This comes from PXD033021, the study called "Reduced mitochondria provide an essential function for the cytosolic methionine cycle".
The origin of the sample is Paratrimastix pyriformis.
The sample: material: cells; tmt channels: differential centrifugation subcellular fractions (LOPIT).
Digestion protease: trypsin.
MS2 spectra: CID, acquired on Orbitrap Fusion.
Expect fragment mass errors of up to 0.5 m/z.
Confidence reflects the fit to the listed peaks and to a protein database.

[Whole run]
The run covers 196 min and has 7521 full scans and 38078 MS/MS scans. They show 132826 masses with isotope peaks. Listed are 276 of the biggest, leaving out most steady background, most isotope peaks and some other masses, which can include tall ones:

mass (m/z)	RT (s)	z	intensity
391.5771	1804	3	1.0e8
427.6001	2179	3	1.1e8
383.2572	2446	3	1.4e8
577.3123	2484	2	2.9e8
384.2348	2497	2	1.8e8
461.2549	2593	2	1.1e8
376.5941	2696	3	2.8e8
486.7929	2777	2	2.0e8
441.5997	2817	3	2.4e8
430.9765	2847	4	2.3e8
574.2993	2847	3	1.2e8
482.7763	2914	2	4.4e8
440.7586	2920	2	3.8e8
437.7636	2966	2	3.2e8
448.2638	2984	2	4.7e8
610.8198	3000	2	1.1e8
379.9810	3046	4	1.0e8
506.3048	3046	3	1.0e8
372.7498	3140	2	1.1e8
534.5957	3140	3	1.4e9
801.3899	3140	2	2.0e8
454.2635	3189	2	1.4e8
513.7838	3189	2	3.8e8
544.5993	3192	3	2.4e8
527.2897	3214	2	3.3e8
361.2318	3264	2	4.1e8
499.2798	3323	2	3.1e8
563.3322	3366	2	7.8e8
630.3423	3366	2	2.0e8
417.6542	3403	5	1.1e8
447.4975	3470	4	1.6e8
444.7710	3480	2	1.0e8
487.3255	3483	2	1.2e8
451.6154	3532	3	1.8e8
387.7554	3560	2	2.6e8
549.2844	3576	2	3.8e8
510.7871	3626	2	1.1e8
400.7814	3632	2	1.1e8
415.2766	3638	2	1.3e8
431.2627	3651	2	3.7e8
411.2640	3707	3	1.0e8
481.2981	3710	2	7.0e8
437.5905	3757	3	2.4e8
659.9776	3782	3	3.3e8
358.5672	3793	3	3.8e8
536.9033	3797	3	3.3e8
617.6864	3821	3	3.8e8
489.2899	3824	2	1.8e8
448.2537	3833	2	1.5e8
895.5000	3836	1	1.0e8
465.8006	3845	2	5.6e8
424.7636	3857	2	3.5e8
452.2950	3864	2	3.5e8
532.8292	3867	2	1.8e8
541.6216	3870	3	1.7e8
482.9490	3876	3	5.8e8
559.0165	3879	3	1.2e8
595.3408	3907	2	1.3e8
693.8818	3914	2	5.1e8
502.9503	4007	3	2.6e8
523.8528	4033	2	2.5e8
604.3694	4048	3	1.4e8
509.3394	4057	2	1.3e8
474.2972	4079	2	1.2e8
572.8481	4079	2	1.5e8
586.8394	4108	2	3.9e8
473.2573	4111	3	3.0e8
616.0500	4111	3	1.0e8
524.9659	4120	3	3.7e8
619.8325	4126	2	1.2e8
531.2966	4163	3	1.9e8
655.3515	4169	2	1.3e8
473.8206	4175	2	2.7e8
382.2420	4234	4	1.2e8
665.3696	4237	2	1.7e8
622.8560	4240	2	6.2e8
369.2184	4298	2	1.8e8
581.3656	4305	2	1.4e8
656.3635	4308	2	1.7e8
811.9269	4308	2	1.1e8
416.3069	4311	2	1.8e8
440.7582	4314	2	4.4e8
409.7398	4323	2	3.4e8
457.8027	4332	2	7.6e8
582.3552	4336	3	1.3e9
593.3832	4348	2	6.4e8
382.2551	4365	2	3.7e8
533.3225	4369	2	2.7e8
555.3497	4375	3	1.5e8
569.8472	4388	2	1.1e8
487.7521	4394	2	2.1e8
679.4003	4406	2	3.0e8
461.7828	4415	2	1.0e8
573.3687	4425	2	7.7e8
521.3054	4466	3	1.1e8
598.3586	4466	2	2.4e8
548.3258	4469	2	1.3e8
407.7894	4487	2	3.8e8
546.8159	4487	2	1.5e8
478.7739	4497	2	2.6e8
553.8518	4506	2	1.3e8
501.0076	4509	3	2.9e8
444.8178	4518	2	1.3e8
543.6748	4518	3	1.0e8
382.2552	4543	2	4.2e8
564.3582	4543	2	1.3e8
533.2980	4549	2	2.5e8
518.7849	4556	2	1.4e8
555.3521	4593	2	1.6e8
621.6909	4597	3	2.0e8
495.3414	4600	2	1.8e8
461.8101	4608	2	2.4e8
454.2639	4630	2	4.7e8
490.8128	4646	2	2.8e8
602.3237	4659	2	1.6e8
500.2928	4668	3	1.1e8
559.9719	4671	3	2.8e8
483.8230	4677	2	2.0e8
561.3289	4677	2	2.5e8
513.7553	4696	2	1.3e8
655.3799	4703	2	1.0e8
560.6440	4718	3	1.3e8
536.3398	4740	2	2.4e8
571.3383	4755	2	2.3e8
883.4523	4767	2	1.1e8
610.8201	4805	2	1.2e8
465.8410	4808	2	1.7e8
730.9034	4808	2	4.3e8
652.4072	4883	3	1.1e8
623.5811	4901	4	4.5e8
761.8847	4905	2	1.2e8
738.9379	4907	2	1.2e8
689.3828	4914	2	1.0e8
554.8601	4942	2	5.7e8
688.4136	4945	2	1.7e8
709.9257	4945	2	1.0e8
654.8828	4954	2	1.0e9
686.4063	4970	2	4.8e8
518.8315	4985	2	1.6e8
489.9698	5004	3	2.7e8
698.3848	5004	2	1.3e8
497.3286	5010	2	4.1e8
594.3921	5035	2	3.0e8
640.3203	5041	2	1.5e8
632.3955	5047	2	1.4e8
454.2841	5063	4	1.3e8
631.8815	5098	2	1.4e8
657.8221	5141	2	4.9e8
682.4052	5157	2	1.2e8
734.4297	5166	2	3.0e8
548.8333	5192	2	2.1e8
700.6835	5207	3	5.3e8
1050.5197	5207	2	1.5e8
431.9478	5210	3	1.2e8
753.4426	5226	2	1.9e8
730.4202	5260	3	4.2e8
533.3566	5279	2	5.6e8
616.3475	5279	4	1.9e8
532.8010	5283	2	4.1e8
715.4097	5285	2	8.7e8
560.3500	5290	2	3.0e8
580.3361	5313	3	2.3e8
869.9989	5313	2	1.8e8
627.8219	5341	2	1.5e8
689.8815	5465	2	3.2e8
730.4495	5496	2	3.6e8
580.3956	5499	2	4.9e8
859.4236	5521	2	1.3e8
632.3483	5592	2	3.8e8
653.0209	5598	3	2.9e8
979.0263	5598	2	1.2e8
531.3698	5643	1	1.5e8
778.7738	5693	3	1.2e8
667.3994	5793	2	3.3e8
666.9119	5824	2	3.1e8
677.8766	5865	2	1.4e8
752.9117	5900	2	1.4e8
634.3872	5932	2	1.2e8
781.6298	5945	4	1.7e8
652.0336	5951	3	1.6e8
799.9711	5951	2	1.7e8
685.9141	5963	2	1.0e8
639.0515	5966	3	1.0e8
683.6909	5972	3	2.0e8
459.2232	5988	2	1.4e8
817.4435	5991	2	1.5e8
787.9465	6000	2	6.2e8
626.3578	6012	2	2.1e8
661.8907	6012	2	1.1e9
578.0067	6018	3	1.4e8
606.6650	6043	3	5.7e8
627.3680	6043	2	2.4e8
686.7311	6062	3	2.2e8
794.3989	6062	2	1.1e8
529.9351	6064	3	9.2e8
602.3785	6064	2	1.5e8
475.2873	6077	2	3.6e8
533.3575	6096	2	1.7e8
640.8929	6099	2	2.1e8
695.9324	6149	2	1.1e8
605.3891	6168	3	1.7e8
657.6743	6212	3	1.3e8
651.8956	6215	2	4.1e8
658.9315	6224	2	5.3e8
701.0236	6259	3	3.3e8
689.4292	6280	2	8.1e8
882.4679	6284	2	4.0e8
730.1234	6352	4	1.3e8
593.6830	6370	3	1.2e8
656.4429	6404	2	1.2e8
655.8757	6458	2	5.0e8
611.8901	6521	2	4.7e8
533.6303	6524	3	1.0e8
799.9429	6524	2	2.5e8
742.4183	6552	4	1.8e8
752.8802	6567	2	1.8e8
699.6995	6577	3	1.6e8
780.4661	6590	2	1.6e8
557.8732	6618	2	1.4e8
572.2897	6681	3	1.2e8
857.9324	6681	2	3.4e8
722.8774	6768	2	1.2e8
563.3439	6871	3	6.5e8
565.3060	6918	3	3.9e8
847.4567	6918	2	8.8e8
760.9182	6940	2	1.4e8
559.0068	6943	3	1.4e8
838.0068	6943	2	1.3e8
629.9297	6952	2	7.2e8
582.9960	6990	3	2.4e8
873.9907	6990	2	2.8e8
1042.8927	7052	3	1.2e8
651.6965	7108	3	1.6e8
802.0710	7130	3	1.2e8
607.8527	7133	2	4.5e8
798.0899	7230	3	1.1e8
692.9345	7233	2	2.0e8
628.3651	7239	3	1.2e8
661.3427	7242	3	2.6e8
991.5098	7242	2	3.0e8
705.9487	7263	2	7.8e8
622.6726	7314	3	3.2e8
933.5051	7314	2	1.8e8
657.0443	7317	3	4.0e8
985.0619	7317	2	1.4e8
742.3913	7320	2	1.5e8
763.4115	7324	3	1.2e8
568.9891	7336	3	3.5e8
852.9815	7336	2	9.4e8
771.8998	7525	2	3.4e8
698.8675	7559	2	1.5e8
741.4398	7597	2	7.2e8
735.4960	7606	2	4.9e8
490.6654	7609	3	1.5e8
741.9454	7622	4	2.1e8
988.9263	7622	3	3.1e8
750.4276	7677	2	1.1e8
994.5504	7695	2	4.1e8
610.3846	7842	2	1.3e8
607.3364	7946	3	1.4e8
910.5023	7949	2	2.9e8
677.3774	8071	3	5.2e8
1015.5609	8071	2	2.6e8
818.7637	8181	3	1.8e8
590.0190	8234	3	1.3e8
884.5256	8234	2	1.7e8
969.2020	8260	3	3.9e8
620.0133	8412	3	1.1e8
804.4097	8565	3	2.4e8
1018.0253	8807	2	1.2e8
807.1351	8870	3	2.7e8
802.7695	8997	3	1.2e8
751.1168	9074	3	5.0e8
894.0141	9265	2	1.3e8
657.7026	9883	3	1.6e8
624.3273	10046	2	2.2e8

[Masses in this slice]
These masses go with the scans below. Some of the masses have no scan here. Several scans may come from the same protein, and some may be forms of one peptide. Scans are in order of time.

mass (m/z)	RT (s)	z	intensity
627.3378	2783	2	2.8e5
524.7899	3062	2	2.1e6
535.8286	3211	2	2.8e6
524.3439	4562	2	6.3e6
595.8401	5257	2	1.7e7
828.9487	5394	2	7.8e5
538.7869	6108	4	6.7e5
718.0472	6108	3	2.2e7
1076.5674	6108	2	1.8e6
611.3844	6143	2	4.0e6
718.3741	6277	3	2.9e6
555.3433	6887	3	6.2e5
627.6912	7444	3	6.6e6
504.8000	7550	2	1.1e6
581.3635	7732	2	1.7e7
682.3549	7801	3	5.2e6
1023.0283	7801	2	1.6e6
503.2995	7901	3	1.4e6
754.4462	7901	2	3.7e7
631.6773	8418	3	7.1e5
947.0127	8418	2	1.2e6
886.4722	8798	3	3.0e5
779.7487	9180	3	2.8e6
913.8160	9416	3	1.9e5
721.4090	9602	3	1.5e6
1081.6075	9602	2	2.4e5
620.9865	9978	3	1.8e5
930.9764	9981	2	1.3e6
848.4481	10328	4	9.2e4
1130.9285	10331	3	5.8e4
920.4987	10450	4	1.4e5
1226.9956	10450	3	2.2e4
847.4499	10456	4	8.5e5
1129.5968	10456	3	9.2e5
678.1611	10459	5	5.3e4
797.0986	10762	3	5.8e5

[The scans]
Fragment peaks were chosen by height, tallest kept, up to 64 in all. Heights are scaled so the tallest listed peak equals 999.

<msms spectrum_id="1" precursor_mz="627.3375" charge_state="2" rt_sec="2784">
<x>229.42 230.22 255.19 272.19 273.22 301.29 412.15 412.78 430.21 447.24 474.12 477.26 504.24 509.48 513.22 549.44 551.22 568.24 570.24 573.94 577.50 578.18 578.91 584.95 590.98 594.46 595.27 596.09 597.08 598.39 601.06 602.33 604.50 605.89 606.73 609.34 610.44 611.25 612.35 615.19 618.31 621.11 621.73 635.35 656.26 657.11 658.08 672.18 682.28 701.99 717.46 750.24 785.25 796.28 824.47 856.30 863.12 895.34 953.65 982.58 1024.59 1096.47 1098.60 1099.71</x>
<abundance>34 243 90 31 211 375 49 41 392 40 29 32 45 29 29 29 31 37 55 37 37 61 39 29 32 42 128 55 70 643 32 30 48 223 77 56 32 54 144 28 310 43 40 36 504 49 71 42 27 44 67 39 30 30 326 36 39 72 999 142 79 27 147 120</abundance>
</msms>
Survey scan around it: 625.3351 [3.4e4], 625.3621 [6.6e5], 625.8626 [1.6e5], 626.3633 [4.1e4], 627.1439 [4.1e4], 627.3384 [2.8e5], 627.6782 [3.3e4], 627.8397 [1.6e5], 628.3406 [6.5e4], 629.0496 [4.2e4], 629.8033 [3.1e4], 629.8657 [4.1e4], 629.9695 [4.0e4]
Marked peaks:
y9 953.65
b4 598.39
y6 656.26
y4 430.21
b1 301.29
b6 824.47
p-H2O(2+) 618.31
a1 273.22
b8 982.58
y2-NH3 255.19
y6 iso1 657.11
y2 272.19
Candidate: (+229.16)-APAEPEASPR
Probability correct: 0.99
Other possibilities: -
From: Narbonolide/10-deoxymethynolide synthase PikA1 (PAPYR_8948, A0ABQ8U9J5)

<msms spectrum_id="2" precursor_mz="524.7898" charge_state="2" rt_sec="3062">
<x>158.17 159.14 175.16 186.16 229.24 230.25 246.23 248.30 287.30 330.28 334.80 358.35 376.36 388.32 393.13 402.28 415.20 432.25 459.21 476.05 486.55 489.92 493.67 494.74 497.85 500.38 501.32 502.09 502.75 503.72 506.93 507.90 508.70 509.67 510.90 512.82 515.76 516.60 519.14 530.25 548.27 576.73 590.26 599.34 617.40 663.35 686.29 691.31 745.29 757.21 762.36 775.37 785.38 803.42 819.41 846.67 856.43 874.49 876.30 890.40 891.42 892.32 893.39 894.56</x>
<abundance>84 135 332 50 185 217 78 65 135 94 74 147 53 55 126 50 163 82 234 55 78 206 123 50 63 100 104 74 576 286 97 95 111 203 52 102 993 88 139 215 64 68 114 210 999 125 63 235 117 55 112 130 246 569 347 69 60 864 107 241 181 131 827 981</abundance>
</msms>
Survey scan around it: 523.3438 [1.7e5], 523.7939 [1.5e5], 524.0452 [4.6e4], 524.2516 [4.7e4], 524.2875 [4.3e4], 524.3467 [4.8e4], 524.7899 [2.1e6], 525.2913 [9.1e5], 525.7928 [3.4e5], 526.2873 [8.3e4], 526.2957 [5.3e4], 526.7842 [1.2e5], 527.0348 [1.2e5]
Marked peaks:
b5 617.40
p-H2O(2+) 515.76
b7 874.49
b6 803.42
y1 175.16
b6-H2O 785.38
y6 691.31
b3 459.21
b4 530.25
b5-H2O 599.34
y2-NH3 229.24
y3-NH3 415.20
b2 358.35
y4 519.14
b1 287.30
W immonium 159.14
y5 590.26
y7 762.36
y4-H2O 501.32
a2 330.28
y1-NH3 158.17
y3 432.25
y2 246.23
b7-H2O 856.43
Candidate: (+229.16)-GATASWAR
Probability correct: 0.99
Other possibilities: -
From: Narbonolide/10-deoxymethynolide synthase PikA1 (PAPYR_8948, A0ABQ8U9J5)

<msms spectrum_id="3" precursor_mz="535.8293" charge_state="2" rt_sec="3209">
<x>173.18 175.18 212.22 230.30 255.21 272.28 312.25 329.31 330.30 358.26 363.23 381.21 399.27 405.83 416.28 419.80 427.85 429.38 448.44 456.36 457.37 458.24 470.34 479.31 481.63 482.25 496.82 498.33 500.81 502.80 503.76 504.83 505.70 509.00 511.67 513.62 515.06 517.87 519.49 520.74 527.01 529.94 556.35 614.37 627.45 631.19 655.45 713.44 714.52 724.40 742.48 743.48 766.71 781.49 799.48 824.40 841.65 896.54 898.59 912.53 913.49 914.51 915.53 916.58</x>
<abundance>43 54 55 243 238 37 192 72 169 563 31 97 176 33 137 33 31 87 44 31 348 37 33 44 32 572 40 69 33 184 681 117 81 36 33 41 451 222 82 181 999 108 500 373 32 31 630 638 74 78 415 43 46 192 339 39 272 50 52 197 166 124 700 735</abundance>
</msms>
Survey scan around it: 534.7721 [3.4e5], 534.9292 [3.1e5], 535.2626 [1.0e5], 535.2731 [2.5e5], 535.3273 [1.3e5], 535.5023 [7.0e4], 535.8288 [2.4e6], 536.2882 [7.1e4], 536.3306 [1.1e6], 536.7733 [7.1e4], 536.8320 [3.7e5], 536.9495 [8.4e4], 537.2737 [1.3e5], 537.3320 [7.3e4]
Marked peaks:
p-H2O(2+) 527.01
y7 713.44
b4 655.45
b1 358.26
b3 556.35
b5 742.48
y6 614.37
b2 457.37
b6 799.48
y2-NH3 255.21
y3-NH3 312.25
b6-H2O 781.49
y4-NH3 399.27
a1 330.30
y4 416.28
a2 429.38
b5-H2O 724.40
y3 329.31
y5-NH3 498.33
y1 175.18
b7 896.54
b5 iso1 743.48
y2 272.28
b2 iso1 458.24
a4 627.45
Candidate: (+229.16)-QVVVSGPR
Probability correct: 0.99
Other possibilities: -
From: Narbonolide/10-deoxymethynolide synthase PikA1 (PAPYR_8948, A0ABQ8U9J5)

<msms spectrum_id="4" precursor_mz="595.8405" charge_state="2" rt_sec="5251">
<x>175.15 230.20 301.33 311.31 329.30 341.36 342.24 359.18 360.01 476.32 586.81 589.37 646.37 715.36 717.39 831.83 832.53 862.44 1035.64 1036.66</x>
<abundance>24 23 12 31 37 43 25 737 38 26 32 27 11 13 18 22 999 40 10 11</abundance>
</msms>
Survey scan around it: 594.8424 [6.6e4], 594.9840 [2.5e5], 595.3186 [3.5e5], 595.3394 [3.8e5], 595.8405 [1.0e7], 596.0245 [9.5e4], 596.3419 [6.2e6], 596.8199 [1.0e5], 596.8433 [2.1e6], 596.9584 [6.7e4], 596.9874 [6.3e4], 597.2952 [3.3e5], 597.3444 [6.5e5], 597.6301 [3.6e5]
Marked peaks:
b6 832.53
y3 359.18
y8 862.44
y3 iso1 360.01
b1 329.30
p-H2O(2+) 586.81
b3 589.37
b2 476.32
y1 175.15
b5 717.39
y7 715.36
a1 301.33
b4 646.37
Candidate: (+229.16)-VFLGADPSR
Probability correct: 0.99
Other possibilities: -
From: Narbonolide/10-deoxymethynolide synthase PikA1 (PAPYR_8948, A0ABQ8U9J5)

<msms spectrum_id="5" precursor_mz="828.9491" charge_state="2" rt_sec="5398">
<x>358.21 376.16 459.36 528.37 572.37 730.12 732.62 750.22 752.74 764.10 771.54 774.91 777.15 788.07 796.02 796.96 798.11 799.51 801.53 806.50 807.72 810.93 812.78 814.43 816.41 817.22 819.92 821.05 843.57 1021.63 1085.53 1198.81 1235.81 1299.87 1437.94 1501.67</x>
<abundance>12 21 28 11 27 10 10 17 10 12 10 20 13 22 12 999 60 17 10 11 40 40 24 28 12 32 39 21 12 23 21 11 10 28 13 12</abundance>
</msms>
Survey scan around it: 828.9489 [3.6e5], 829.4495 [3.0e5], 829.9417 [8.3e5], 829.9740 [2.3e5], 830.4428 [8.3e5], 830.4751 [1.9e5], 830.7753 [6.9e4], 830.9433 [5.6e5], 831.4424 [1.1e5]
Marked peaks:
p-H2O(2+) 819.92
y4 814.43
y9 1299.87
b2 459.36
b3 572.37
y7 1085.53
y1 376.16
b6 843.57
Candidate: (+229.16)-QTIGTLC(+57.02)M(+15.99)MK(+229.16)
Probability correct: 0.55
Other possibilities: (+229.16)-QTIGTLC(+57.02)MM(+15.99)K(+229.16) - 0.45
The doubt is over which residue is modified.
From: Narbonolide/10-deoxymethynolide synthase PikA1 (PAPYR_8948, A0ABQ8U9J5)

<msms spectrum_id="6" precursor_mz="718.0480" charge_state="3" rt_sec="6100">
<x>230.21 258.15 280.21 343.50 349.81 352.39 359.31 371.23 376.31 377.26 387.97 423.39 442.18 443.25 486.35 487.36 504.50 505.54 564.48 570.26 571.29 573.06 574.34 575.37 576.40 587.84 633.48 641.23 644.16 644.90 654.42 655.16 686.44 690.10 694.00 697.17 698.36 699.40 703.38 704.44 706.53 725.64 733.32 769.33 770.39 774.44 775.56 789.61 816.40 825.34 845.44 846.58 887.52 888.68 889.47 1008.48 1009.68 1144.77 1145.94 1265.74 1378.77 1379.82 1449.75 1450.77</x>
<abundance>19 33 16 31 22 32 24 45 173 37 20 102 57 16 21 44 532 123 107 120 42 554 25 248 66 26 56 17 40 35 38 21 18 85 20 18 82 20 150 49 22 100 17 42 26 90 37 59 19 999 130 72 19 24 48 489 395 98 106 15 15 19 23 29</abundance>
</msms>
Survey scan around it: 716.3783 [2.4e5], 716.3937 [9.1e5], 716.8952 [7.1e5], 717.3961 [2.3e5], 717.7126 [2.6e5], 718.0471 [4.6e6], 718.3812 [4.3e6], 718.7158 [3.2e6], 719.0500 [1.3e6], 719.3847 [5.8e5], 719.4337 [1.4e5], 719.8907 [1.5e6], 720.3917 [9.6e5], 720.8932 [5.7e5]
Marked peaks:
b12(2+) 825.34
y8(2+) 573.06
y2 504.50
b6 1008.48
b6 iso1 1009.68
y3 575.37
y1 376.31
y4 703.38
b5 845.44
y2 iso1 505.54
b3 570.26
y8-NH3(2+) 564.48
b5(2+) 423.39
b10(2+) 725.64
y8 1144.77
y5 774.44
b9(2+) 690.10
b4 698.36
b5 iso1 846.58
y3 iso1 576.40
b11(2+) 789.61
b8(2+) 633.48
y4 iso1 704.44
y2-NH3 487.36
b3 iso1 571.29
y9(2+) 654.42
y5 iso1 775.56
y1 iso1 377.26
y4(2+) 352.39
b10 1449.75
y2-H2O 486.35
y5(2+) 387.97
b4 iso1 699.40
y6 887.52
Candidate: (+229.16)-EPNQFYPC(+57.02)LAQAQK(+229.16)
Probability correct: 0.99
Other possibilities: -
From: Narbonolide/10-deoxymethynolide synthase PikA1 (PAPYR_8948, A0ABQ8U9J5)

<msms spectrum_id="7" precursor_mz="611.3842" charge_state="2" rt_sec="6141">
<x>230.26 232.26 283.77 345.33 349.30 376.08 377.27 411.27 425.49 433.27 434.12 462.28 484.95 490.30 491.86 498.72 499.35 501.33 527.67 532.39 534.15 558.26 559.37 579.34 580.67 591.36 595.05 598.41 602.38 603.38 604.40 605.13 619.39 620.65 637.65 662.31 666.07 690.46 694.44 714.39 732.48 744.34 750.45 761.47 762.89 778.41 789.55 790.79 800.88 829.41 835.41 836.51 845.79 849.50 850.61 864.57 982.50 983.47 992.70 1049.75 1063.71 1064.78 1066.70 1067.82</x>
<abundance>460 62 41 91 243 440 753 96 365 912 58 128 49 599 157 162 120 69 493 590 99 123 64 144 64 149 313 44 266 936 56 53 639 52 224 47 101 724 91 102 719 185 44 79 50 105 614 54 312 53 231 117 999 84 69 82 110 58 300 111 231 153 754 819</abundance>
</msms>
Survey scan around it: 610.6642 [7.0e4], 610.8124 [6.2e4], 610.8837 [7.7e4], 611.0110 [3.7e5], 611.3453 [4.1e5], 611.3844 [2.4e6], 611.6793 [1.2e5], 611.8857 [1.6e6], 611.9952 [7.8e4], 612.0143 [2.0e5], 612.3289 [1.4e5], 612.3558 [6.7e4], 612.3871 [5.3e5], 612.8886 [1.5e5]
Marked peaks:
y4 603.38
y2 433.27
b1 377.27
b4 690.46
y5 732.48
b3 619.39
b5 789.55
b2 490.30
y3 532.39
p-H2O(2+) 602.38
a1 349.30
a3 591.36
a2 462.28
y5-H2O 714.39
a5 761.47
y2 iso1 434.12
y4 iso1 604.40
Candidate: (+229.16)-FLEAVGK(+229.16)
Probability correct: 0.99
Other possibilities: -
From: Narbonolide/10-deoxymethynolide synthase PikA1 (PAPYR_8948, A0ABQ8U9J5)

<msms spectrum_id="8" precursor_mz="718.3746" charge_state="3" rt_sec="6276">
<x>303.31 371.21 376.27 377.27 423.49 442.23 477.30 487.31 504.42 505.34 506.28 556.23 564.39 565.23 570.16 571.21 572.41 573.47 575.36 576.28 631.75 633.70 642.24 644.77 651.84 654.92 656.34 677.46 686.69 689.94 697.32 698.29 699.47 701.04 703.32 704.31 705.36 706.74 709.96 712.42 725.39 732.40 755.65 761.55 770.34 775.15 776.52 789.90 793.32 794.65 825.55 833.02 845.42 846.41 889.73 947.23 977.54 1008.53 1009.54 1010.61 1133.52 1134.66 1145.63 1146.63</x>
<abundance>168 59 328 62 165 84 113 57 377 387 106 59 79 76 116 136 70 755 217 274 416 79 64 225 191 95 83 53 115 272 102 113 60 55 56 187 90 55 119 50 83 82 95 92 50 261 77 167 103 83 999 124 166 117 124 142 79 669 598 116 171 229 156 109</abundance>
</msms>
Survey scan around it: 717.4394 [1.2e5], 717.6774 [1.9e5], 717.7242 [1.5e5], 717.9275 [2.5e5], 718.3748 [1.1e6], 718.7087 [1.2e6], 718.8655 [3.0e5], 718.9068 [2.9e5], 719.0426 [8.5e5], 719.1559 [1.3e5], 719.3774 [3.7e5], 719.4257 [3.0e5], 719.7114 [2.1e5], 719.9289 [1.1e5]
Compared with scan 6, the neutral mass is about 0.98 Da heavier. The peaks in common include that scan's b9(2+), b10(2+), b11(2+), b12(2+), y1, y2, y3 and y8(2+).
Marked peaks:
b12(2+) 825.55
y8(2+) 573.47
b6 1008.53
y2 504.42
y1 376.27
b9(2+) 689.94
y3 575.36
y4 704.31
b11(2+) 789.90
b5 845.42
y8 1145.63
b13(2+) or y13-NH3(2+) 889.73
b3 570.16
b4 698.29
y8 iso1 1146.63
y9(2+) 654.92
y4 iso1 705.36
b10(2+) 725.39
y8-H2O(2+) 564.39
y1 iso1 377.27
b4 iso1 699.47
y2-NH3 487.31
p-H2O(3+) 712.42
Candidate: (+229.16)-EPNQFYPC(+57.02)LAQ(+0.98)AQK(+229.16)
Probability correct: 0.95
Other possibilities: -
From: Narbonolide/10-deoxymethynolide synthase PikA1 (PAPYR_8948, A0ABQ8U9J5)

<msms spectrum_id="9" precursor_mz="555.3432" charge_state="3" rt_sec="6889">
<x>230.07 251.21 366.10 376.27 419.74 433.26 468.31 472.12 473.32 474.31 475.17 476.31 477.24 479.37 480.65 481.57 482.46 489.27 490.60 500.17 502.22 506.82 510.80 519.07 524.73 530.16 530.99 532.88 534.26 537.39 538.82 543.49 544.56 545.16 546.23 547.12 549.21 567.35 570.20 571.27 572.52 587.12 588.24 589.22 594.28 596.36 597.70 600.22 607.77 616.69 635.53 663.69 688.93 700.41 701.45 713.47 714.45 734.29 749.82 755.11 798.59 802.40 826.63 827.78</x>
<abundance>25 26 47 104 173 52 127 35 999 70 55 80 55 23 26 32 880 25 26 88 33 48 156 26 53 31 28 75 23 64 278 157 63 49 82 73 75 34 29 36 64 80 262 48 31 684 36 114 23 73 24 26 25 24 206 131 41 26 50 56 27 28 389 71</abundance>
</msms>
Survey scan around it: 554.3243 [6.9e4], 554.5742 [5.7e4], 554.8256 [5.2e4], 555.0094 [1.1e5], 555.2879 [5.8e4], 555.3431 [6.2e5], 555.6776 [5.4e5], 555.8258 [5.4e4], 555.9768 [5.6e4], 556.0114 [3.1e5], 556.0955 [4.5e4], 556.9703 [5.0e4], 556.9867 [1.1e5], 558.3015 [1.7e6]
Marked peaks:
y2 473.32
b6(2+) 482.46
b8(2+) 596.36
b5 826.63
b7(2+) 538.82
y4 701.45
y5(2+) 419.74
b4 713.47
b3 600.22
y1 376.27
y6(2+) 476.31
y7(2+) 532.88
b5 iso1 827.78
y2 iso1 474.31
b4 iso1 714.45
Candidate: (+229.16)-LQELLHIDPK(+229.16)
Probability correct: 0.99
Other possibilities: -
From: Narbonolide/10-deoxymethynolide synthase PikA1 (PAPYR_8948, A0ABQ8U9J5)

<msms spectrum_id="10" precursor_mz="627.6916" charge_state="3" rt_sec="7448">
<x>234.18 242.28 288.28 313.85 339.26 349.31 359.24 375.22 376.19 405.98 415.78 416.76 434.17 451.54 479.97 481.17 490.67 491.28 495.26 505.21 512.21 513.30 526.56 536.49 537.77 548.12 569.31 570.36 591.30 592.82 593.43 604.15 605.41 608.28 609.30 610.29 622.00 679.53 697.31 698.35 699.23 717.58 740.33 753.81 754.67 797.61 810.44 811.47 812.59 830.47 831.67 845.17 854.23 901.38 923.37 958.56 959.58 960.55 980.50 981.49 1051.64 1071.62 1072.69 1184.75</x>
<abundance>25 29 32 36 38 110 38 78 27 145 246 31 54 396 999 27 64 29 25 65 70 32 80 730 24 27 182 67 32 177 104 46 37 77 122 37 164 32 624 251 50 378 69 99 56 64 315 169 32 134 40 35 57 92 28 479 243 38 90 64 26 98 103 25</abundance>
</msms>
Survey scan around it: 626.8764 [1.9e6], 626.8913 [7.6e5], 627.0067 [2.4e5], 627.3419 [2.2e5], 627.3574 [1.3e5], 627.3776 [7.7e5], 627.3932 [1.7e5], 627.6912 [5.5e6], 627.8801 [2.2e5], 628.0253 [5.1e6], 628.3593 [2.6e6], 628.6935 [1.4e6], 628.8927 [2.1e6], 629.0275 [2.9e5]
Marked peaks:
b7(2+) 479.97
b8(2+) 536.49
y7 697.31
b7 958.56
b6(2+) 451.54
y8 810.44
y7 iso1 698.35
b5(2+) 415.78
b7 iso1 959.58
y5 569.31
b9(2+) 592.82
y8 iso1 811.47
p-H2O(3+) 622.00
y8(2+) 405.98
b5 830.47
y6-NH3 609.30
y7(2+) 349.31
b13(2+) 753.81
b8 1071.62
b6 901.38
y10 980.50
y3 375.22
y6-H2O 608.28
y4 512.21
y5 iso1 570.36
b2 505.21
y10 iso1 981.49
b14(2+) 797.61
b3 604.15
b5 iso1 831.67
y6-NH3 iso1 610.29
y4 iso1 513.30
y2 288.28
y3 iso1 376.19
y11 1051.64
b9 1184.75
y4-NH3 495.26
Candidate: (+229.16)-C(+57.02)DVLLAGLLAGGHSIR
Probability correct: 0.99
Other possibilities: -
From: Narbonolide/10-deoxymethynolide synthase PikA1 (PAPYR_8948, A0ABQ8U9J5)

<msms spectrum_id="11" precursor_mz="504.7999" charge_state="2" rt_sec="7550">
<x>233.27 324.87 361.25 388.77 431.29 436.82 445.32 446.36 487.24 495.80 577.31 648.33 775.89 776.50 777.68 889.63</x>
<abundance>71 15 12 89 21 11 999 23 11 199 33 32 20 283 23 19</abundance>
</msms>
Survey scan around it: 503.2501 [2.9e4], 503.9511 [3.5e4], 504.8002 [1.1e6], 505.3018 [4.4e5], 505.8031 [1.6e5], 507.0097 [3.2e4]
Marked peaks:
b5 776.50
p-H2O(2+) 495.80
y2 233.27
b3 577.31
b4 648.33
b5 iso1 777.68
b6 889.63
y3 361.25
Candidate: (+229.16)-SLFAQIT
Probability correct: 0.99
Other possibilities: -
From: Narbonolide/10-deoxymethynolide synthase PikA1 (PAPYR_8948, A0ABQ8U9J5)

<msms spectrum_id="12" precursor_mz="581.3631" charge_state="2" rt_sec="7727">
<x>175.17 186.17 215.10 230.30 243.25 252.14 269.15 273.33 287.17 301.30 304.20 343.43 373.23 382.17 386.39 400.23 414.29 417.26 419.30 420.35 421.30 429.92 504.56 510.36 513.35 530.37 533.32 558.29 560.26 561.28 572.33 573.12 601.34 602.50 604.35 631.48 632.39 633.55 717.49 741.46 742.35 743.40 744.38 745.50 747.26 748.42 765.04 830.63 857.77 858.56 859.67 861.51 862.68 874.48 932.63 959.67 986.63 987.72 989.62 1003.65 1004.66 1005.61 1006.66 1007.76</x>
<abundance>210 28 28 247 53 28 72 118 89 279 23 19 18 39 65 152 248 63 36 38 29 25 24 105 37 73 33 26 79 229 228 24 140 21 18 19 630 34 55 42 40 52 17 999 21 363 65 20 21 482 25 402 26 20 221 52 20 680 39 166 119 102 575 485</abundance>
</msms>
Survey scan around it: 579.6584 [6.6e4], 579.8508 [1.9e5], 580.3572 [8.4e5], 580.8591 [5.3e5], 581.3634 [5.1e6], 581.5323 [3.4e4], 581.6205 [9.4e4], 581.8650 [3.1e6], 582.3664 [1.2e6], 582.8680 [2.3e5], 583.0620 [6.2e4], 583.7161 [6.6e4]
Marked peaks:
b5 745.50
b7 987.72
b4 632.39
b6 858.56
y7 861.51
y6 748.42
b1 or y5(2+) 301.30
b2 414.29
b3 561.28
p-H2O(2+) 572.33
y1 175.17
y3-NH3 400.23
y5 601.34
a1 273.33
y2-NH3 287.17
y4 530.37
a2 386.39
y3 417.26
a5 717.49
a7 959.67
y4-NH3 513.35
b4 iso1 633.55
a3 533.32
y7 iso1 862.68
b6 iso1 859.67
y2 304.20
y5 iso1 602.50
a6 830.63
Candidate: (+229.16)-ALFAILER
Probability correct: 0.99
Other possibilities: -
From: Narbonolide/10-deoxymethynolide synthase PikA1 (PAPYR_8948, A0ABQ8U9J5)

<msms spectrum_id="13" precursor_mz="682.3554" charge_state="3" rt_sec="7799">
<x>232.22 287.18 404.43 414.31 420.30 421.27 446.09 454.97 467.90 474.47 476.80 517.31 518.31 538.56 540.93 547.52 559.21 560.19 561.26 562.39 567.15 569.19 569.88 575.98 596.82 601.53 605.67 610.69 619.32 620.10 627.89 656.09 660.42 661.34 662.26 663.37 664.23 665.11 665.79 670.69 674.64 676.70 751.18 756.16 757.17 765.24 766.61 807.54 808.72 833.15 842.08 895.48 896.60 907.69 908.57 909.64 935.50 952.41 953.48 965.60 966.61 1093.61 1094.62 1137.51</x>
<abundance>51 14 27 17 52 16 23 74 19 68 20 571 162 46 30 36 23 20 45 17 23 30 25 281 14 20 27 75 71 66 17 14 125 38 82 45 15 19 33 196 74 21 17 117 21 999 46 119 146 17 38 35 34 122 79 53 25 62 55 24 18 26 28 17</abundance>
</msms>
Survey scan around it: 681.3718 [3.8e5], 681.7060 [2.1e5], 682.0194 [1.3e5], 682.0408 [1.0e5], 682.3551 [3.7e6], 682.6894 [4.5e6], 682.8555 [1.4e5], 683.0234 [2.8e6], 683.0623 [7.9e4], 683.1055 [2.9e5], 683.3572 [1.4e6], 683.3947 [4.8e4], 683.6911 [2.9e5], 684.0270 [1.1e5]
Marked peaks:
b12(2+) 765.24
y5 517.31
b9(2+) 575.98
y5 iso1 518.31
b4 660.42
b15(2+) 907.69
b5 807.54
b12-H2O(2+) 756.16
y6-H2O 662.26
y9 952.41
y4 420.30
y2 232.22
b14(2+) 842.08
b4 iso1 661.34
b8(2+) 547.52
y8 895.48
y10(2+) 540.93
b8 1093.61
b7 965.60
y9(2+) 476.80
b7 iso1 966.61
y11 1137.51
b2 414.31
y4 iso1 421.27
Candidate: (+229.16)-LAFVFTGQGSQYPGMGR
Probability correct: 0.99
Other possibilities: -
From: Narbonolide/10-deoxymethynolide synthase PikA1 (PAPYR_8948, A0ABQ8U9J5)

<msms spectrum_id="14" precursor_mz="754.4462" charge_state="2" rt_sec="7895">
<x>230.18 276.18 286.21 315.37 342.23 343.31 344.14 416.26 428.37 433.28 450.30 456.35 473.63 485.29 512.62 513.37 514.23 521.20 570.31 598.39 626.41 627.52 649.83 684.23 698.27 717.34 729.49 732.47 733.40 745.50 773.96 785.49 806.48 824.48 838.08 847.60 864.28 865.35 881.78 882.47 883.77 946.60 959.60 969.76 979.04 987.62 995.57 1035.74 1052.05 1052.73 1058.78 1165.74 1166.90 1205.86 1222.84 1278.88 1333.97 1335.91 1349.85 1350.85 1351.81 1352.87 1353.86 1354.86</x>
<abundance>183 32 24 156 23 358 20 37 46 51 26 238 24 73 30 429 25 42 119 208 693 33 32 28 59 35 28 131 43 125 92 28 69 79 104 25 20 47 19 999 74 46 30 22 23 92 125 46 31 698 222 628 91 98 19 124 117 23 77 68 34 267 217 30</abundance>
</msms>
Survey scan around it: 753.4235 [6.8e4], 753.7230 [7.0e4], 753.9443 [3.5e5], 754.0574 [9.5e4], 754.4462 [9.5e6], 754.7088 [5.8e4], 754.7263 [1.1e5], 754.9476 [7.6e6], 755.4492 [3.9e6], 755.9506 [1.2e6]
Marked peaks:
y7 882.47
y9 1052.73
b4 626.41
y10 1165.74
b3 513.37
b1 343.31
b2 456.35
b8 1058.78
a4 598.39
a1 315.37
y8 995.57
p-H2O(2+) 745.50
b10 1333.97
b9 1205.86
b7 987.62
y10 iso1 1166.90
b6 824.48
a3 485.29
b6-H2O 806.48
a2 428.37
y4 521.20
b4 iso1 627.52
a7 959.60
y6 785.49
y3 450.30
b3 iso1 514.23
y2-NH3 286.21
b7-H2O 969.76
Candidate: (+229.16)-LLGLPTYAFQR
Probability correct: 0.99
Other possibilities: -
From: Narbonolide/10-deoxymethynolide synthase PikA1 (PAPYR_8948, A0ABQ8U9J5)

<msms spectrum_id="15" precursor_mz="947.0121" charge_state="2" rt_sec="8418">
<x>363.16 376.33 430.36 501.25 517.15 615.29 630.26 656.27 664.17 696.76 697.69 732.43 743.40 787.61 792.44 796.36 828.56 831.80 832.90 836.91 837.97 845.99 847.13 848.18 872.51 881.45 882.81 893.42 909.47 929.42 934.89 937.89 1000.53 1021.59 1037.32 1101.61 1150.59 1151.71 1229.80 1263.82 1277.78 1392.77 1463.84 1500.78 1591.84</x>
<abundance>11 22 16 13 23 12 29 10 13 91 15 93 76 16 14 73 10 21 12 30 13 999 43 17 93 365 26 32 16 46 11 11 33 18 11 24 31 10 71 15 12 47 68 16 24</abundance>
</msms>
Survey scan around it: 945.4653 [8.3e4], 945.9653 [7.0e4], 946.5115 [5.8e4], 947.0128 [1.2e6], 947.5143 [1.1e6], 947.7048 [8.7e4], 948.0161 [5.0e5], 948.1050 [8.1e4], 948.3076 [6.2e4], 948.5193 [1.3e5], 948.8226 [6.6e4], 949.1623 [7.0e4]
Marked peaks:
b11(2+) 732.43
b6 872.51
b5 743.40
b9 1229.80
b11 1463.84
b10 1392.77
b7 1000.53
y8 893.42
y10 1150.59
b4 630.26
b8 1101.61
b12 1591.84
b3 517.15
y10 iso1 1151.71
Candidate: (+229.16)-SAELLEQTQYAQVAL
Probability correct: 0.99
Other possibilities: -
From: Narbonolide/10-deoxymethynolide synthase PikA1 (PAPYR_8948, A0ABQ8U9J5)

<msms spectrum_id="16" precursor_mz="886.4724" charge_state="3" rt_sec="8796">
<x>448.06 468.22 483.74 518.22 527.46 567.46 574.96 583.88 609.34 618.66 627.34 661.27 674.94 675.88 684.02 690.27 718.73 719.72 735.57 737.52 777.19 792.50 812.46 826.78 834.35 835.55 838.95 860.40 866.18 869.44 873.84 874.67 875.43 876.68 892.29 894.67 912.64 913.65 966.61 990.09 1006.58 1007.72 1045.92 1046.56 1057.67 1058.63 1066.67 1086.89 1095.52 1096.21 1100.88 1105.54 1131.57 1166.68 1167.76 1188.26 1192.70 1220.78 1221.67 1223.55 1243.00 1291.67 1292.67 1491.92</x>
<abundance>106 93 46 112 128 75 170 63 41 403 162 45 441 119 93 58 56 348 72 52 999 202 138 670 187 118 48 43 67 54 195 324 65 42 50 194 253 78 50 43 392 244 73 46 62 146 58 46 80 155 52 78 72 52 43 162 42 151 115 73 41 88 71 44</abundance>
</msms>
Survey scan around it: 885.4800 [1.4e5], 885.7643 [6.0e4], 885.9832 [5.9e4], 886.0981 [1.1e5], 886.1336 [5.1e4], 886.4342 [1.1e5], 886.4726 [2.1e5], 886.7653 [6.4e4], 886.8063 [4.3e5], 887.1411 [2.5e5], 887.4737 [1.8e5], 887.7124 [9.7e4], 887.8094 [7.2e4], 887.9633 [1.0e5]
Marked peaks:
b12(2+) 777.19
b13(2+) 826.78
y11 1006.58
b11(2+) 719.72
b15(2+) 912.64
y11 iso1 1007.72
y9 834.35
b9(2+) 627.34
y13 1220.78
b7(2+) 527.46
y9 iso1 835.55
y13 iso1 1221.67
b10(2+) 684.02
y5 468.22
y14 1291.67
b19(2+) 1095.52
y12 1105.54
y6 567.46
y14 iso1 1292.67
b8(2+) 583.88
b8 1166.68
y8 737.52
b6 966.61
y16 1491.92
b8 iso1 1167.76
b3 609.34
Candidate: (+229.16)-ELHLEDSISLADVDGPGLVALAGH
Probability correct: 0.99
Other possibilities: -
From: Narbonolide/10-deoxymethynolide synthase PikA1 (PAPYR_8948, A0ABQ8U9J5)

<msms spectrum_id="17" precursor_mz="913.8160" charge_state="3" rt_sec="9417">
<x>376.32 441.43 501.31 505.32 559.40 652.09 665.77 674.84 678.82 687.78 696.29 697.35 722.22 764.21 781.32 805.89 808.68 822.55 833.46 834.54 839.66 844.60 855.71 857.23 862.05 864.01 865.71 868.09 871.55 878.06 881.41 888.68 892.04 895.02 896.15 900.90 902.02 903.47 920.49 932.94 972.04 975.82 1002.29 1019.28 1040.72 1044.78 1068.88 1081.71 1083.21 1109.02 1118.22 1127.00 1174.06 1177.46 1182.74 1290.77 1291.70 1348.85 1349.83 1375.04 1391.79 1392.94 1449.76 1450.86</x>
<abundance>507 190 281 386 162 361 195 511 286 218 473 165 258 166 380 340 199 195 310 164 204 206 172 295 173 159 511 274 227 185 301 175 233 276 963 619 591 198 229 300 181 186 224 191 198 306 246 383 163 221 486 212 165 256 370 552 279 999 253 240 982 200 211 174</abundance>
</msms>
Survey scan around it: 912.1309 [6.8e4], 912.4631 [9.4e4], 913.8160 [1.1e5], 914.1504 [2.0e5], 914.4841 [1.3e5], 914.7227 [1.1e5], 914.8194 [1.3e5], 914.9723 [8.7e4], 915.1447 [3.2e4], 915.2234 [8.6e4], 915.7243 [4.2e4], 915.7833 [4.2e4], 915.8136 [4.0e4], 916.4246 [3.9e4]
Marked peaks:
y9 1348.85
b11 1391.79
y5 896.15
b10 1290.77
y9(2+) 674.84
b14(2+) 865.71
y1 376.32
b18(2+) 1118.22
b11(2+) 696.29
y2 505.32
y4 781.32
b19(2+) 1182.74
y3 652.09
b6 833.46
b17(2+) 1044.78
b14-H2O(2+) 857.23
b3 501.31
b10 iso1 1291.70
b9 1177.46
y9 iso1 1349.83
b7 920.49
b18-H2O(2+) 1109.02
y10 1449.76
b11 iso1 1392.94
b7-NH3 903.47
y10 iso1 1450.86
y12(2+) 862.05
b6 iso1 834.54
Candidate: (+229.16)-GTLAFNSPC(+57.02)ITPELLDEFEK(+229.16)
Probability correct: 0.99
Other possibilities: -
From: Narbonolide/10-deoxymethynolide synthase PikA1 (PAPYR_8948, A0ABQ8U9J5)

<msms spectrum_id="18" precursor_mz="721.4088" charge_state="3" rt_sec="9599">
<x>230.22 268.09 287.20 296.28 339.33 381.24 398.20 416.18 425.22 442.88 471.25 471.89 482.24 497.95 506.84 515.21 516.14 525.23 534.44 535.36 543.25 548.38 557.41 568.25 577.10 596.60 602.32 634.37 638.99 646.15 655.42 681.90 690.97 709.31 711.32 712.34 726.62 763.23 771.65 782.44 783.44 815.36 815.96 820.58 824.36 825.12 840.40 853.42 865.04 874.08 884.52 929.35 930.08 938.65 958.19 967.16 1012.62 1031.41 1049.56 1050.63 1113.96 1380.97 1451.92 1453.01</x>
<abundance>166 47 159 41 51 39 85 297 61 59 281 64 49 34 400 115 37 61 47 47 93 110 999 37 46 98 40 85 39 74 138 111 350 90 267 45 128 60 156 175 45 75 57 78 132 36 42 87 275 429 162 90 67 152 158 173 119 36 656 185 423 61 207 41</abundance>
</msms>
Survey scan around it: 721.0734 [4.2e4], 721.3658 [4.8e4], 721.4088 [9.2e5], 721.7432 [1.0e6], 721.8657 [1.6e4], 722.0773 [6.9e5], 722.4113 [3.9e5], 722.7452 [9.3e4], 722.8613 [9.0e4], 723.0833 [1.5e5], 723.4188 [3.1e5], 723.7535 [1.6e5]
Marked peaks:
b9(2+) 557.41
y11 1049.56
b16(2+) 874.08
b8(2+) 506.84
b12(2+) 690.97
y4 416.18
b16-H2O(2+) 865.04
y7 711.32
b13 1451.92
y11 iso1 1050.63
y8 782.44
b18(2+) 967.16
y2 230.22
b6 884.52
y3 287.20
b18-H2O(2+) 958.19
b17(2+) 938.65
b11(2+) 655.42
b15(2+) 824.36
b13(2+) 726.62
b8 1012.62
y5 515.21
b12-H2O(2+) 681.90
b3-H2O 543.25
y9 853.42
y4-H2O 398.20
b12 1380.97
y8 iso1 783.44
y7 iso1 712.34
b13 iso1 1453.01
y13-H2O(2+) 602.32
y5 iso1 516.14
Candidate: (+229.16)-VMTPILGATPVAAPVVEGPN
Probability correct: 0.99
Other possibilities: -
From: Narbonolide/10-deoxymethynolide synthase PikA1 (PAPYR_8948, A0ABQ8U9J5)

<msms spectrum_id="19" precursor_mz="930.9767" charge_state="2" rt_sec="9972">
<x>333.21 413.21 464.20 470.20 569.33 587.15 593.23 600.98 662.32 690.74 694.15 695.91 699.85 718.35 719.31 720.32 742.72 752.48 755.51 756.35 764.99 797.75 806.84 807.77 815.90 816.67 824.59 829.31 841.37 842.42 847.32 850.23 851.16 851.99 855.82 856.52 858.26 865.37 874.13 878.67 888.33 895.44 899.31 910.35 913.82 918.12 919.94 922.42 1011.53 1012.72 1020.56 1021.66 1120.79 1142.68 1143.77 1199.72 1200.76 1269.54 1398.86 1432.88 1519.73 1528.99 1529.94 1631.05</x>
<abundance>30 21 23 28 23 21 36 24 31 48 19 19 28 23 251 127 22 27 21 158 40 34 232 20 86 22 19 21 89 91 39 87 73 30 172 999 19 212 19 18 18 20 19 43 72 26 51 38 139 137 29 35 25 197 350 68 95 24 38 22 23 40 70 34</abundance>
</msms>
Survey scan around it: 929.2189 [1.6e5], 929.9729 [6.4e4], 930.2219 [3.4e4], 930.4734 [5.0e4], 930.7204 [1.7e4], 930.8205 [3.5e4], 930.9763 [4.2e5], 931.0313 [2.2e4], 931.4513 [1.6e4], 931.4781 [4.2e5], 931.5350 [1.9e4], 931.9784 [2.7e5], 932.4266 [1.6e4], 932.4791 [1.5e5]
Marked peaks:
y7 719.31
b8 1142.68
b7 1011.53
y7 iso1 720.32
b5 841.37
y8 850.23
b9 1199.72
b3 593.23
y6 662.32
y3 333.21
y10 1020.56
y4 464.20
Candidate: (+229.16)-ISYTFGLMGPTMTVN
Probability correct: 0.99
Other possibilities: -
From: Narbonolide/10-deoxymethynolide synthase PikA1 (PAPYR_8948, A0ABQ8U9J5)

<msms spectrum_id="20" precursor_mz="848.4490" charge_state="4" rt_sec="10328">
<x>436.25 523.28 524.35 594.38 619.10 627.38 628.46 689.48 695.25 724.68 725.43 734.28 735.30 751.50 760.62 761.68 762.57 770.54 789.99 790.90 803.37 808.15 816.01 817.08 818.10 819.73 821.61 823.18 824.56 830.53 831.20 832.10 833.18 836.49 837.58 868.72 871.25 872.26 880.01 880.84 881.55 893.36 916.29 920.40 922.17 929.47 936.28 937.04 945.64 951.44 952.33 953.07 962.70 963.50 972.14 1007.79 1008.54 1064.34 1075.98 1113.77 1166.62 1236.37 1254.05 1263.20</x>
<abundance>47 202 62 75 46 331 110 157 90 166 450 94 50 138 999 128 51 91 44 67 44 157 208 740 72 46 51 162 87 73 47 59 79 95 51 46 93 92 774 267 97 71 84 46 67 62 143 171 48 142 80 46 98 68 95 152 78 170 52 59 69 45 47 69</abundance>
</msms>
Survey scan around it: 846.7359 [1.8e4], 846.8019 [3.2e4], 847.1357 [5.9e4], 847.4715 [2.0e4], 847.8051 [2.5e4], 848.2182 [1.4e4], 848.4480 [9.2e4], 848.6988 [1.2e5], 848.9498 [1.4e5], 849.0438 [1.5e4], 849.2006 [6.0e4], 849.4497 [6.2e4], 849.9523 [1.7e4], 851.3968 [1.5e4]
Marked peaks:
b15(2+) 760.62
y17(2+) 880.01
b16(2+) 817.08
b5 627.38
y15(2+) 816.01
y4 523.28
y21(2+) or y10 1064.34
y8 823.18
b13(2+) 689.48
b16-H2O(2+) 808.15
y20(2+) 1007.79
y18(2+) 936.28
y9 951.44
b5 iso1 628.46
b19(2+) 962.70
y19(2+) 972.14
b17-H2O(2+) 836.49
y14(2+) 734.28
y6 695.25
y9 iso1 952.33
y5 594.38
y4 iso1 524.35
b22(2+) 1113.77
y3 436.25
Candidate: (+229.16)-ALAAAPGSPALDLAALGAYC(+57.02)AATIQGATASW(+3.99)AR
Probability correct: 0.85
Other possibilities: -
From: Narbonolide/10-deoxymethynolide synthase PikA1 (PAPYR_8948, A0ABQ8U9J5)

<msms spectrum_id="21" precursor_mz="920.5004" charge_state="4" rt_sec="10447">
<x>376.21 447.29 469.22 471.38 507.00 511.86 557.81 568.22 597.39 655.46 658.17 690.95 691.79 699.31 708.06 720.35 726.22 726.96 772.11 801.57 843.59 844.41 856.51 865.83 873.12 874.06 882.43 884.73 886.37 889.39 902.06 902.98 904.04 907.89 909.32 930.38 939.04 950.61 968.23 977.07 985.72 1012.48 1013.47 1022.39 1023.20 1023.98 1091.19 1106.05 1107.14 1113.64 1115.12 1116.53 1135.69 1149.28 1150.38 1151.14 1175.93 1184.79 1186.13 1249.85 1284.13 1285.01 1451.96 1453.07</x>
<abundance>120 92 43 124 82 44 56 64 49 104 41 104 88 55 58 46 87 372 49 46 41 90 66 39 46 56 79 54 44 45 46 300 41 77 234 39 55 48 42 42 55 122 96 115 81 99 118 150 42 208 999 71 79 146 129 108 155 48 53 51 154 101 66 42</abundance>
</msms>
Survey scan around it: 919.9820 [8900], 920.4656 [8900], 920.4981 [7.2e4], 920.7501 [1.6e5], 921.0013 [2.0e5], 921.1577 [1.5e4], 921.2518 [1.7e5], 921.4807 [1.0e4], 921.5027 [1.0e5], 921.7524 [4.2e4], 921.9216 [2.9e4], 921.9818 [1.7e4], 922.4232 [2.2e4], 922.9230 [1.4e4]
Against scan 18, this peptide measures about 1516.77 Da heavier. Shared peaks include that scan's b8, b11(2+), b12(2+) and b13.
Marked peaks:
b9 1113.64
y24(2+) 1284.13
y20-NH3(2+) or y20-H2O(2+) 1106.05
b7(2+) 471.38
b8 1012.48
y8 1022.39
b12(2+) 690.95
b11(2+) 655.46
b8 iso1 1013.47
y8 iso1 1023.20
y9 1135.69
b13 1451.96
a6 856.51
y9(2+) 568.22
y5 699.31
y8(2+) 511.86
y3 469.22
b13 iso1 1453.07
b4 658.17
Candidate: (+229.16)-VMTPILGATPVAAPVVEGPNAETVLPLLTEM(+15.99)M(+15.99)R
Probability correct: 0.90
Other possibilities: -
From: Narbonolide/10-deoxymethynolide synthase PikA1 (PAPYR_8948, A0ABQ8U9J5)

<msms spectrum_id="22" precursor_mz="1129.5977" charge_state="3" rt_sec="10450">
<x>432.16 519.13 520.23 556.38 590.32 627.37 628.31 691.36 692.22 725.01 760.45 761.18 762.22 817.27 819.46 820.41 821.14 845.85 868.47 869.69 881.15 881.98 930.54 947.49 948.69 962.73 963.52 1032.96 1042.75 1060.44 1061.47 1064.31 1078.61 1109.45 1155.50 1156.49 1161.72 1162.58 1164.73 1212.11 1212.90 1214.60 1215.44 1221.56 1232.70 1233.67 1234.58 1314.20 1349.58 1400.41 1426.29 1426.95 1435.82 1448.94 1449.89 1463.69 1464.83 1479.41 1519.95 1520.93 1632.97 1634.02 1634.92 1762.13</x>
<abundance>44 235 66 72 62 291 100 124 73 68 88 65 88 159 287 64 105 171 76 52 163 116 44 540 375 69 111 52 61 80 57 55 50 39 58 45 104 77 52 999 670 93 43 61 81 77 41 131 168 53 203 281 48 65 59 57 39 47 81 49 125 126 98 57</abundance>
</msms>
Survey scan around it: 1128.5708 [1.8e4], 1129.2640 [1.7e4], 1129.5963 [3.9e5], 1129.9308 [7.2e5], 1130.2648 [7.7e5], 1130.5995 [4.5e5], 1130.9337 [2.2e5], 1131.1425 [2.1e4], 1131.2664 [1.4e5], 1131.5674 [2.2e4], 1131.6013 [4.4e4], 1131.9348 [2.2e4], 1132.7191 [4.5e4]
Against scan 20, this peptide measures about 4.00 Da lighter. Shared peaks include that scan's b5, b15(2+), b16(2+) and b19(2+). Moved by the same mass: scan 20's y3 to 432.16, y5 to 590.32, y6 to 691.36, y8 to 819.46, y9 to 947.49.
Marked peaks:
y9 947.49
b5 627.37
y8 819.46
y4 or b10(2+) 519.13
b17(2+) 845.85
b18(2+) 881.15
b16(2+) 817.27
b16 iso1 1634.02
b16 1632.97
y6 691.36
y11 1161.72
b5 iso1 628.31
y12-H2O 1214.60
b15(2+) 760.45
y12 1232.70
b15 1519.95
y10 1060.44
y12 iso1 1233.67
y11 iso1 1162.58
b8 868.47
y6 iso1 692.22
b4 556.38
b19(2+) 962.73
b14 1448.94
y8 iso1 820.41
y5 590.32
b14 iso1 1449.89
y10 iso1 1061.47
y14 1463.69
b15 iso1 1520.93
y3 432.16
y9-NH3 930.54
y12-H2O iso1 1215.44
y14 iso1 1464.83
Candidate: (+229.16)-ALAAAPGSPALDLAALGAYC(+57.02)AATIQGATASWAR
Probability correct: 0.99
Other possibilities: -
From: Narbonolide/10-deoxymethynolide synthase PikA1 (PAPYR_8948, A0ABQ8U9J5)

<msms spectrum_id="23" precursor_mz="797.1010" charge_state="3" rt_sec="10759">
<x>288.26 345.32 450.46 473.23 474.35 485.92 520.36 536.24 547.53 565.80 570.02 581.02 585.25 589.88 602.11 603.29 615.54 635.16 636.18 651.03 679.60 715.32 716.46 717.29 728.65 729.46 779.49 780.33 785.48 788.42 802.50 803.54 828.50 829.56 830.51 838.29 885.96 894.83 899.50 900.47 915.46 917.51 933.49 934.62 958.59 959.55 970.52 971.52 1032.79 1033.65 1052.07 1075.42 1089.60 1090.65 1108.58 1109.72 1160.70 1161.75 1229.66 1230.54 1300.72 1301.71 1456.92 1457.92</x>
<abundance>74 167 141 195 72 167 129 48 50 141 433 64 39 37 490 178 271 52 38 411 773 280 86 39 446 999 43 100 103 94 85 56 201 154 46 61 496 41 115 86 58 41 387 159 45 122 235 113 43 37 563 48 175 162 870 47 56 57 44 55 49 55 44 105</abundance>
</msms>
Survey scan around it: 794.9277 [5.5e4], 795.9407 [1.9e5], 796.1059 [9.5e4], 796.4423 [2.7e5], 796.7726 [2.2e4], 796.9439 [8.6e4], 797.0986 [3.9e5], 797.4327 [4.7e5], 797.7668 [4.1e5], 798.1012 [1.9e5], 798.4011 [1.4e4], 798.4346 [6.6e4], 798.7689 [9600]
Marked peaks:
b5 729.46
b20(2+) 1108.58
b12(2+) 679.60
y5 602.11
b13(2+) 728.65
b11(2+) 651.03
y8 933.49
y6 715.32
b10(2+) 615.54
b8 970.52
b6 828.50
y4 473.23
y5 iso1 603.29
y10 1089.60
y3 345.32
b8(2+) 485.92
y8 iso1 934.62
b7(2+) 450.46
b9(2+) 565.80
b7 899.50
b8 iso1 971.52
y7-NH3 or b14-H2O(2+) 785.48
y6 iso1 716.46
y7 802.50
y2 288.26
y4 iso1 474.35
y11(2+) 581.02
y8-H2O 915.46
y11 1160.70
y7 iso1 803.54
b11 1300.72
y10-H2O(2+) 536.24
b13 1456.92
b10 1229.66
y5-NH3 585.25
Candidate: (+229.16)-SLGEIVAAC(+57.02)VAGVMSLEQGIR
Probability correct: 0.99
Other possibilities: -
From: Narbonolide/10-deoxymethynolide synthase PikA1 (PAPYR_8948, A0ABQ8U9J5)

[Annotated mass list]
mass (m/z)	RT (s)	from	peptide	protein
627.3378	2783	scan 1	(+229.16)-APAEPEASPR	Narbonolide/10-deoxymethynolide synthase PikA1 (A0ABQ8U9J5)
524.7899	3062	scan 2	(+229.16)-GATASWAR	Narbonolide/10-deoxymethynolide synthase PikA1 (A0ABQ8U9J5)
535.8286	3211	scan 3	(+229.16)-QVVVSGPR	Narbonolide/10-deoxymethynolide synthase PikA1 (A0ABQ8U9J5)
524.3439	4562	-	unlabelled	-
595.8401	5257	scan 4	(+229.16)-VFLGADPSR	Narbonolide/10-deoxymethynolide synthase PikA1 (A0ABQ8U9J5)
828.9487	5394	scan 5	(+229.16)-QTIGTLC(+57.02)M(+15.99)MK(+229.16) (site uncertain)	Narbonolide/10-deoxymethynolide synthase PikA1 (A0ABQ8U9J5)
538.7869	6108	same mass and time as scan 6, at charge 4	(+229.16)-EPNQFYPC(+57.02)LAQAQK(+229.16)	Narbonolide/10-deoxymethynolide synthase PikA1 (A0ABQ8U9J5)
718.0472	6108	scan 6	(+229.16)-EPNQFYPC(+57.02)LAQAQK(+229.16)	Narbonolide/10-deoxymethynolide synthase PikA1 (A0ABQ8U9J5)
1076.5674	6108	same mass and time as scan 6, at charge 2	(+229.16)-EPNQFYPC(+57.02)LAQAQK(+229.16)	Narbonolide/10-deoxymethynolide synthase PikA1 (A0ABQ8U9J5)
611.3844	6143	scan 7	(+229.16)-FLEAVGK(+229.16)	Narbonolide/10-deoxymethynolide synthase PikA1 (A0ABQ8U9J5)
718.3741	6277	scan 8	(+229.16)-EPNQFYPC(+57.02)LAQ(+0.98)AQK(+229.16)	Narbonolide/10-deoxymethynolide synthase PikA1 (A0ABQ8U9J5)
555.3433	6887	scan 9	(+229.16)-LQELLHIDPK(+229.16)	Narbonolide/10-deoxymethynolide synthase PikA1 (A0ABQ8U9J5)
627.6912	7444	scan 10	(+229.16)-C(+57.02)DVLLAGLLAGGHSIR	Narbonolide/10-deoxymethynolide synthase PikA1 (A0ABQ8U9J5)
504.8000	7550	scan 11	(+229.16)-SLFAQIT	Narbonolide/10-deoxymethynolide synthase PikA1 (A0ABQ8U9J5)
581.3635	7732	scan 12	(+229.16)-ALFAILER	Narbonolide/10-deoxymethynolide synthase PikA1 (A0ABQ8U9J5)
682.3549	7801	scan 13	(+229.16)-LAFVFTGQGSQYPGMGR	Narbonolide/10-deoxymethynolide synthase PikA1 (A0ABQ8U9J5)
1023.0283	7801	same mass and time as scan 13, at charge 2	(+229.16)-LAFVFTGQGSQYPGMGR	Narbonolide/10-deoxymethynolide synthase PikA1 (A0ABQ8U9J5)
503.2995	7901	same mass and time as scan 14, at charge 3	(+229.16)-LLGLPTYAFQR	Narbonolide/10-deoxymethynolide synthase PikA1 (A0ABQ8U9J5)
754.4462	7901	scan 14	(+229.16)-LLGLPTYAFQR	Narbonolide/10-deoxymethynolide synthase PikA1 (A0ABQ8U9J5)
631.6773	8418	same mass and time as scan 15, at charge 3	(+229.16)-SAELLEQTQYAQVAL	Narbonolide/10-deoxymethynolide synthase PikA1 (A0ABQ8U9J5)
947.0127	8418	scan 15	(+229.16)-SAELLEQTQYAQVAL	Narbonolide/10-deoxymethynolide synthase PikA1 (A0ABQ8U9J5)
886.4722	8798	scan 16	(+229.16)-ELHLEDSISLADVDGPGLVALAGH	Narbonolide/10-deoxymethynolide synthase PikA1 (A0ABQ8U9J5)
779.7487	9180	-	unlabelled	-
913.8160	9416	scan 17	(+229.16)-GTLAFNSPC(+57.02)ITPELLDEFEK(+229.16)	Narbonolide/10-deoxymethynolide synthase PikA1 (A0ABQ8U9J5)
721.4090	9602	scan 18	(+229.16)-VMTPILGATPVAAPVVEGPN	Narbonolide/10-deoxymethynolide synthase PikA1 (A0ABQ8U9J5)
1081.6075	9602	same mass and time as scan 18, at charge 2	(+229.16)-VMTPILGATPVAAPVVEGPN	Narbonolide/10-deoxymethynolide synthase PikA1 (A0ABQ8U9J5)
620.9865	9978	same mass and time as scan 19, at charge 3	(+229.16)-ISYTFGLMGPTMTVN	Narbonolide/10-deoxymethynolide synthase PikA1 (A0ABQ8U9J5)
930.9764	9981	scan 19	(+229.16)-ISYTFGLMGPTMTVN	Narbonolide/10-deoxymethynolide synthase PikA1 (A0ABQ8U9J5)
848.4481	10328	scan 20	(+229.16)-ALAAAPGSPALDLAALGAYC(+57.02)AATIQGATASW(+3.99)AR	Narbonolide/10-deoxymethynolide synthase PikA1 (A0ABQ8U9J5)
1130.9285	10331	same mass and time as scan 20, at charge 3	(+229.16)-ALAAAPGSPALDLAALGAYC(+57.02)AATIQGATASW(+3.99)AR	Narbonolide/10-deoxymethynolide synthase PikA1 (A0ABQ8U9J5)
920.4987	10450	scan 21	(+229.16)-VMTPILGATPVAAPVVEGPNAETVLPLLTEM(+15.99)M(+15.99)R	Narbonolide/10-deoxymethynolide synthase PikA1 (A0ABQ8U9J5)
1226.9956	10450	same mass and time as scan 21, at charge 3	(+229.16)-VMTPILGATPVAAPVVEGPNAETVLPLLTEM(+15.99)M(+15.99)R	Narbonolide/10-deoxymethynolide synthase PikA1 (A0ABQ8U9J5)
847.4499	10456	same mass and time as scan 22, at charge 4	(+229.16)-ALAAAPGSPALDLAALGAYC(+57.02)AATIQGATASWAR	Narbonolide/10-deoxymethynolide synthase PikA1 (A0ABQ8U9J5)
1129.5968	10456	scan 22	(+229.16)-ALAAAPGSPALDLAALGAYC(+57.02)AATIQGATASWAR	Narbonolide/10-deoxymethynolide synthase PikA1 (A0ABQ8U9J5)
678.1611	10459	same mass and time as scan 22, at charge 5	(+229.16)-ALAAAPGSPALDLAALGAYC(+57.02)AATIQGATASWAR	Narbonolide/10-deoxymethynolide synthase PikA1 (A0ABQ8U9J5)
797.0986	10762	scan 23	(+229.16)-SLGEIVAAC(+57.02)VAGVMSLEQGIR	Narbonolide/10-deoxymethynolide synthase PikA1 (A0ABQ8U9J5)

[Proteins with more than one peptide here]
- Scans 1, 2, 3, 4, 5, 6, 7, 8, 9, 10, 11, 12, 13, 14, 15, 16, 17, 18, 19, 20, 21, 22 and 23: 21 peptides of Narbonolide/10-deoxymethynolide synthase PikA1 (PAPYR_8948, A0ABQ8U9J5). These scans cover residues 74-80, 121-129, 333-373, 579-602, 622-641, 685-698, 785-817, 912-921, 1154-1168, 1205-1214, 1529-1545, 1561-1576, 1584-1598, 1623-1643, 1655-1664, 1700-1707, 1867-1873 and 1897-1907 of its 17079 residues.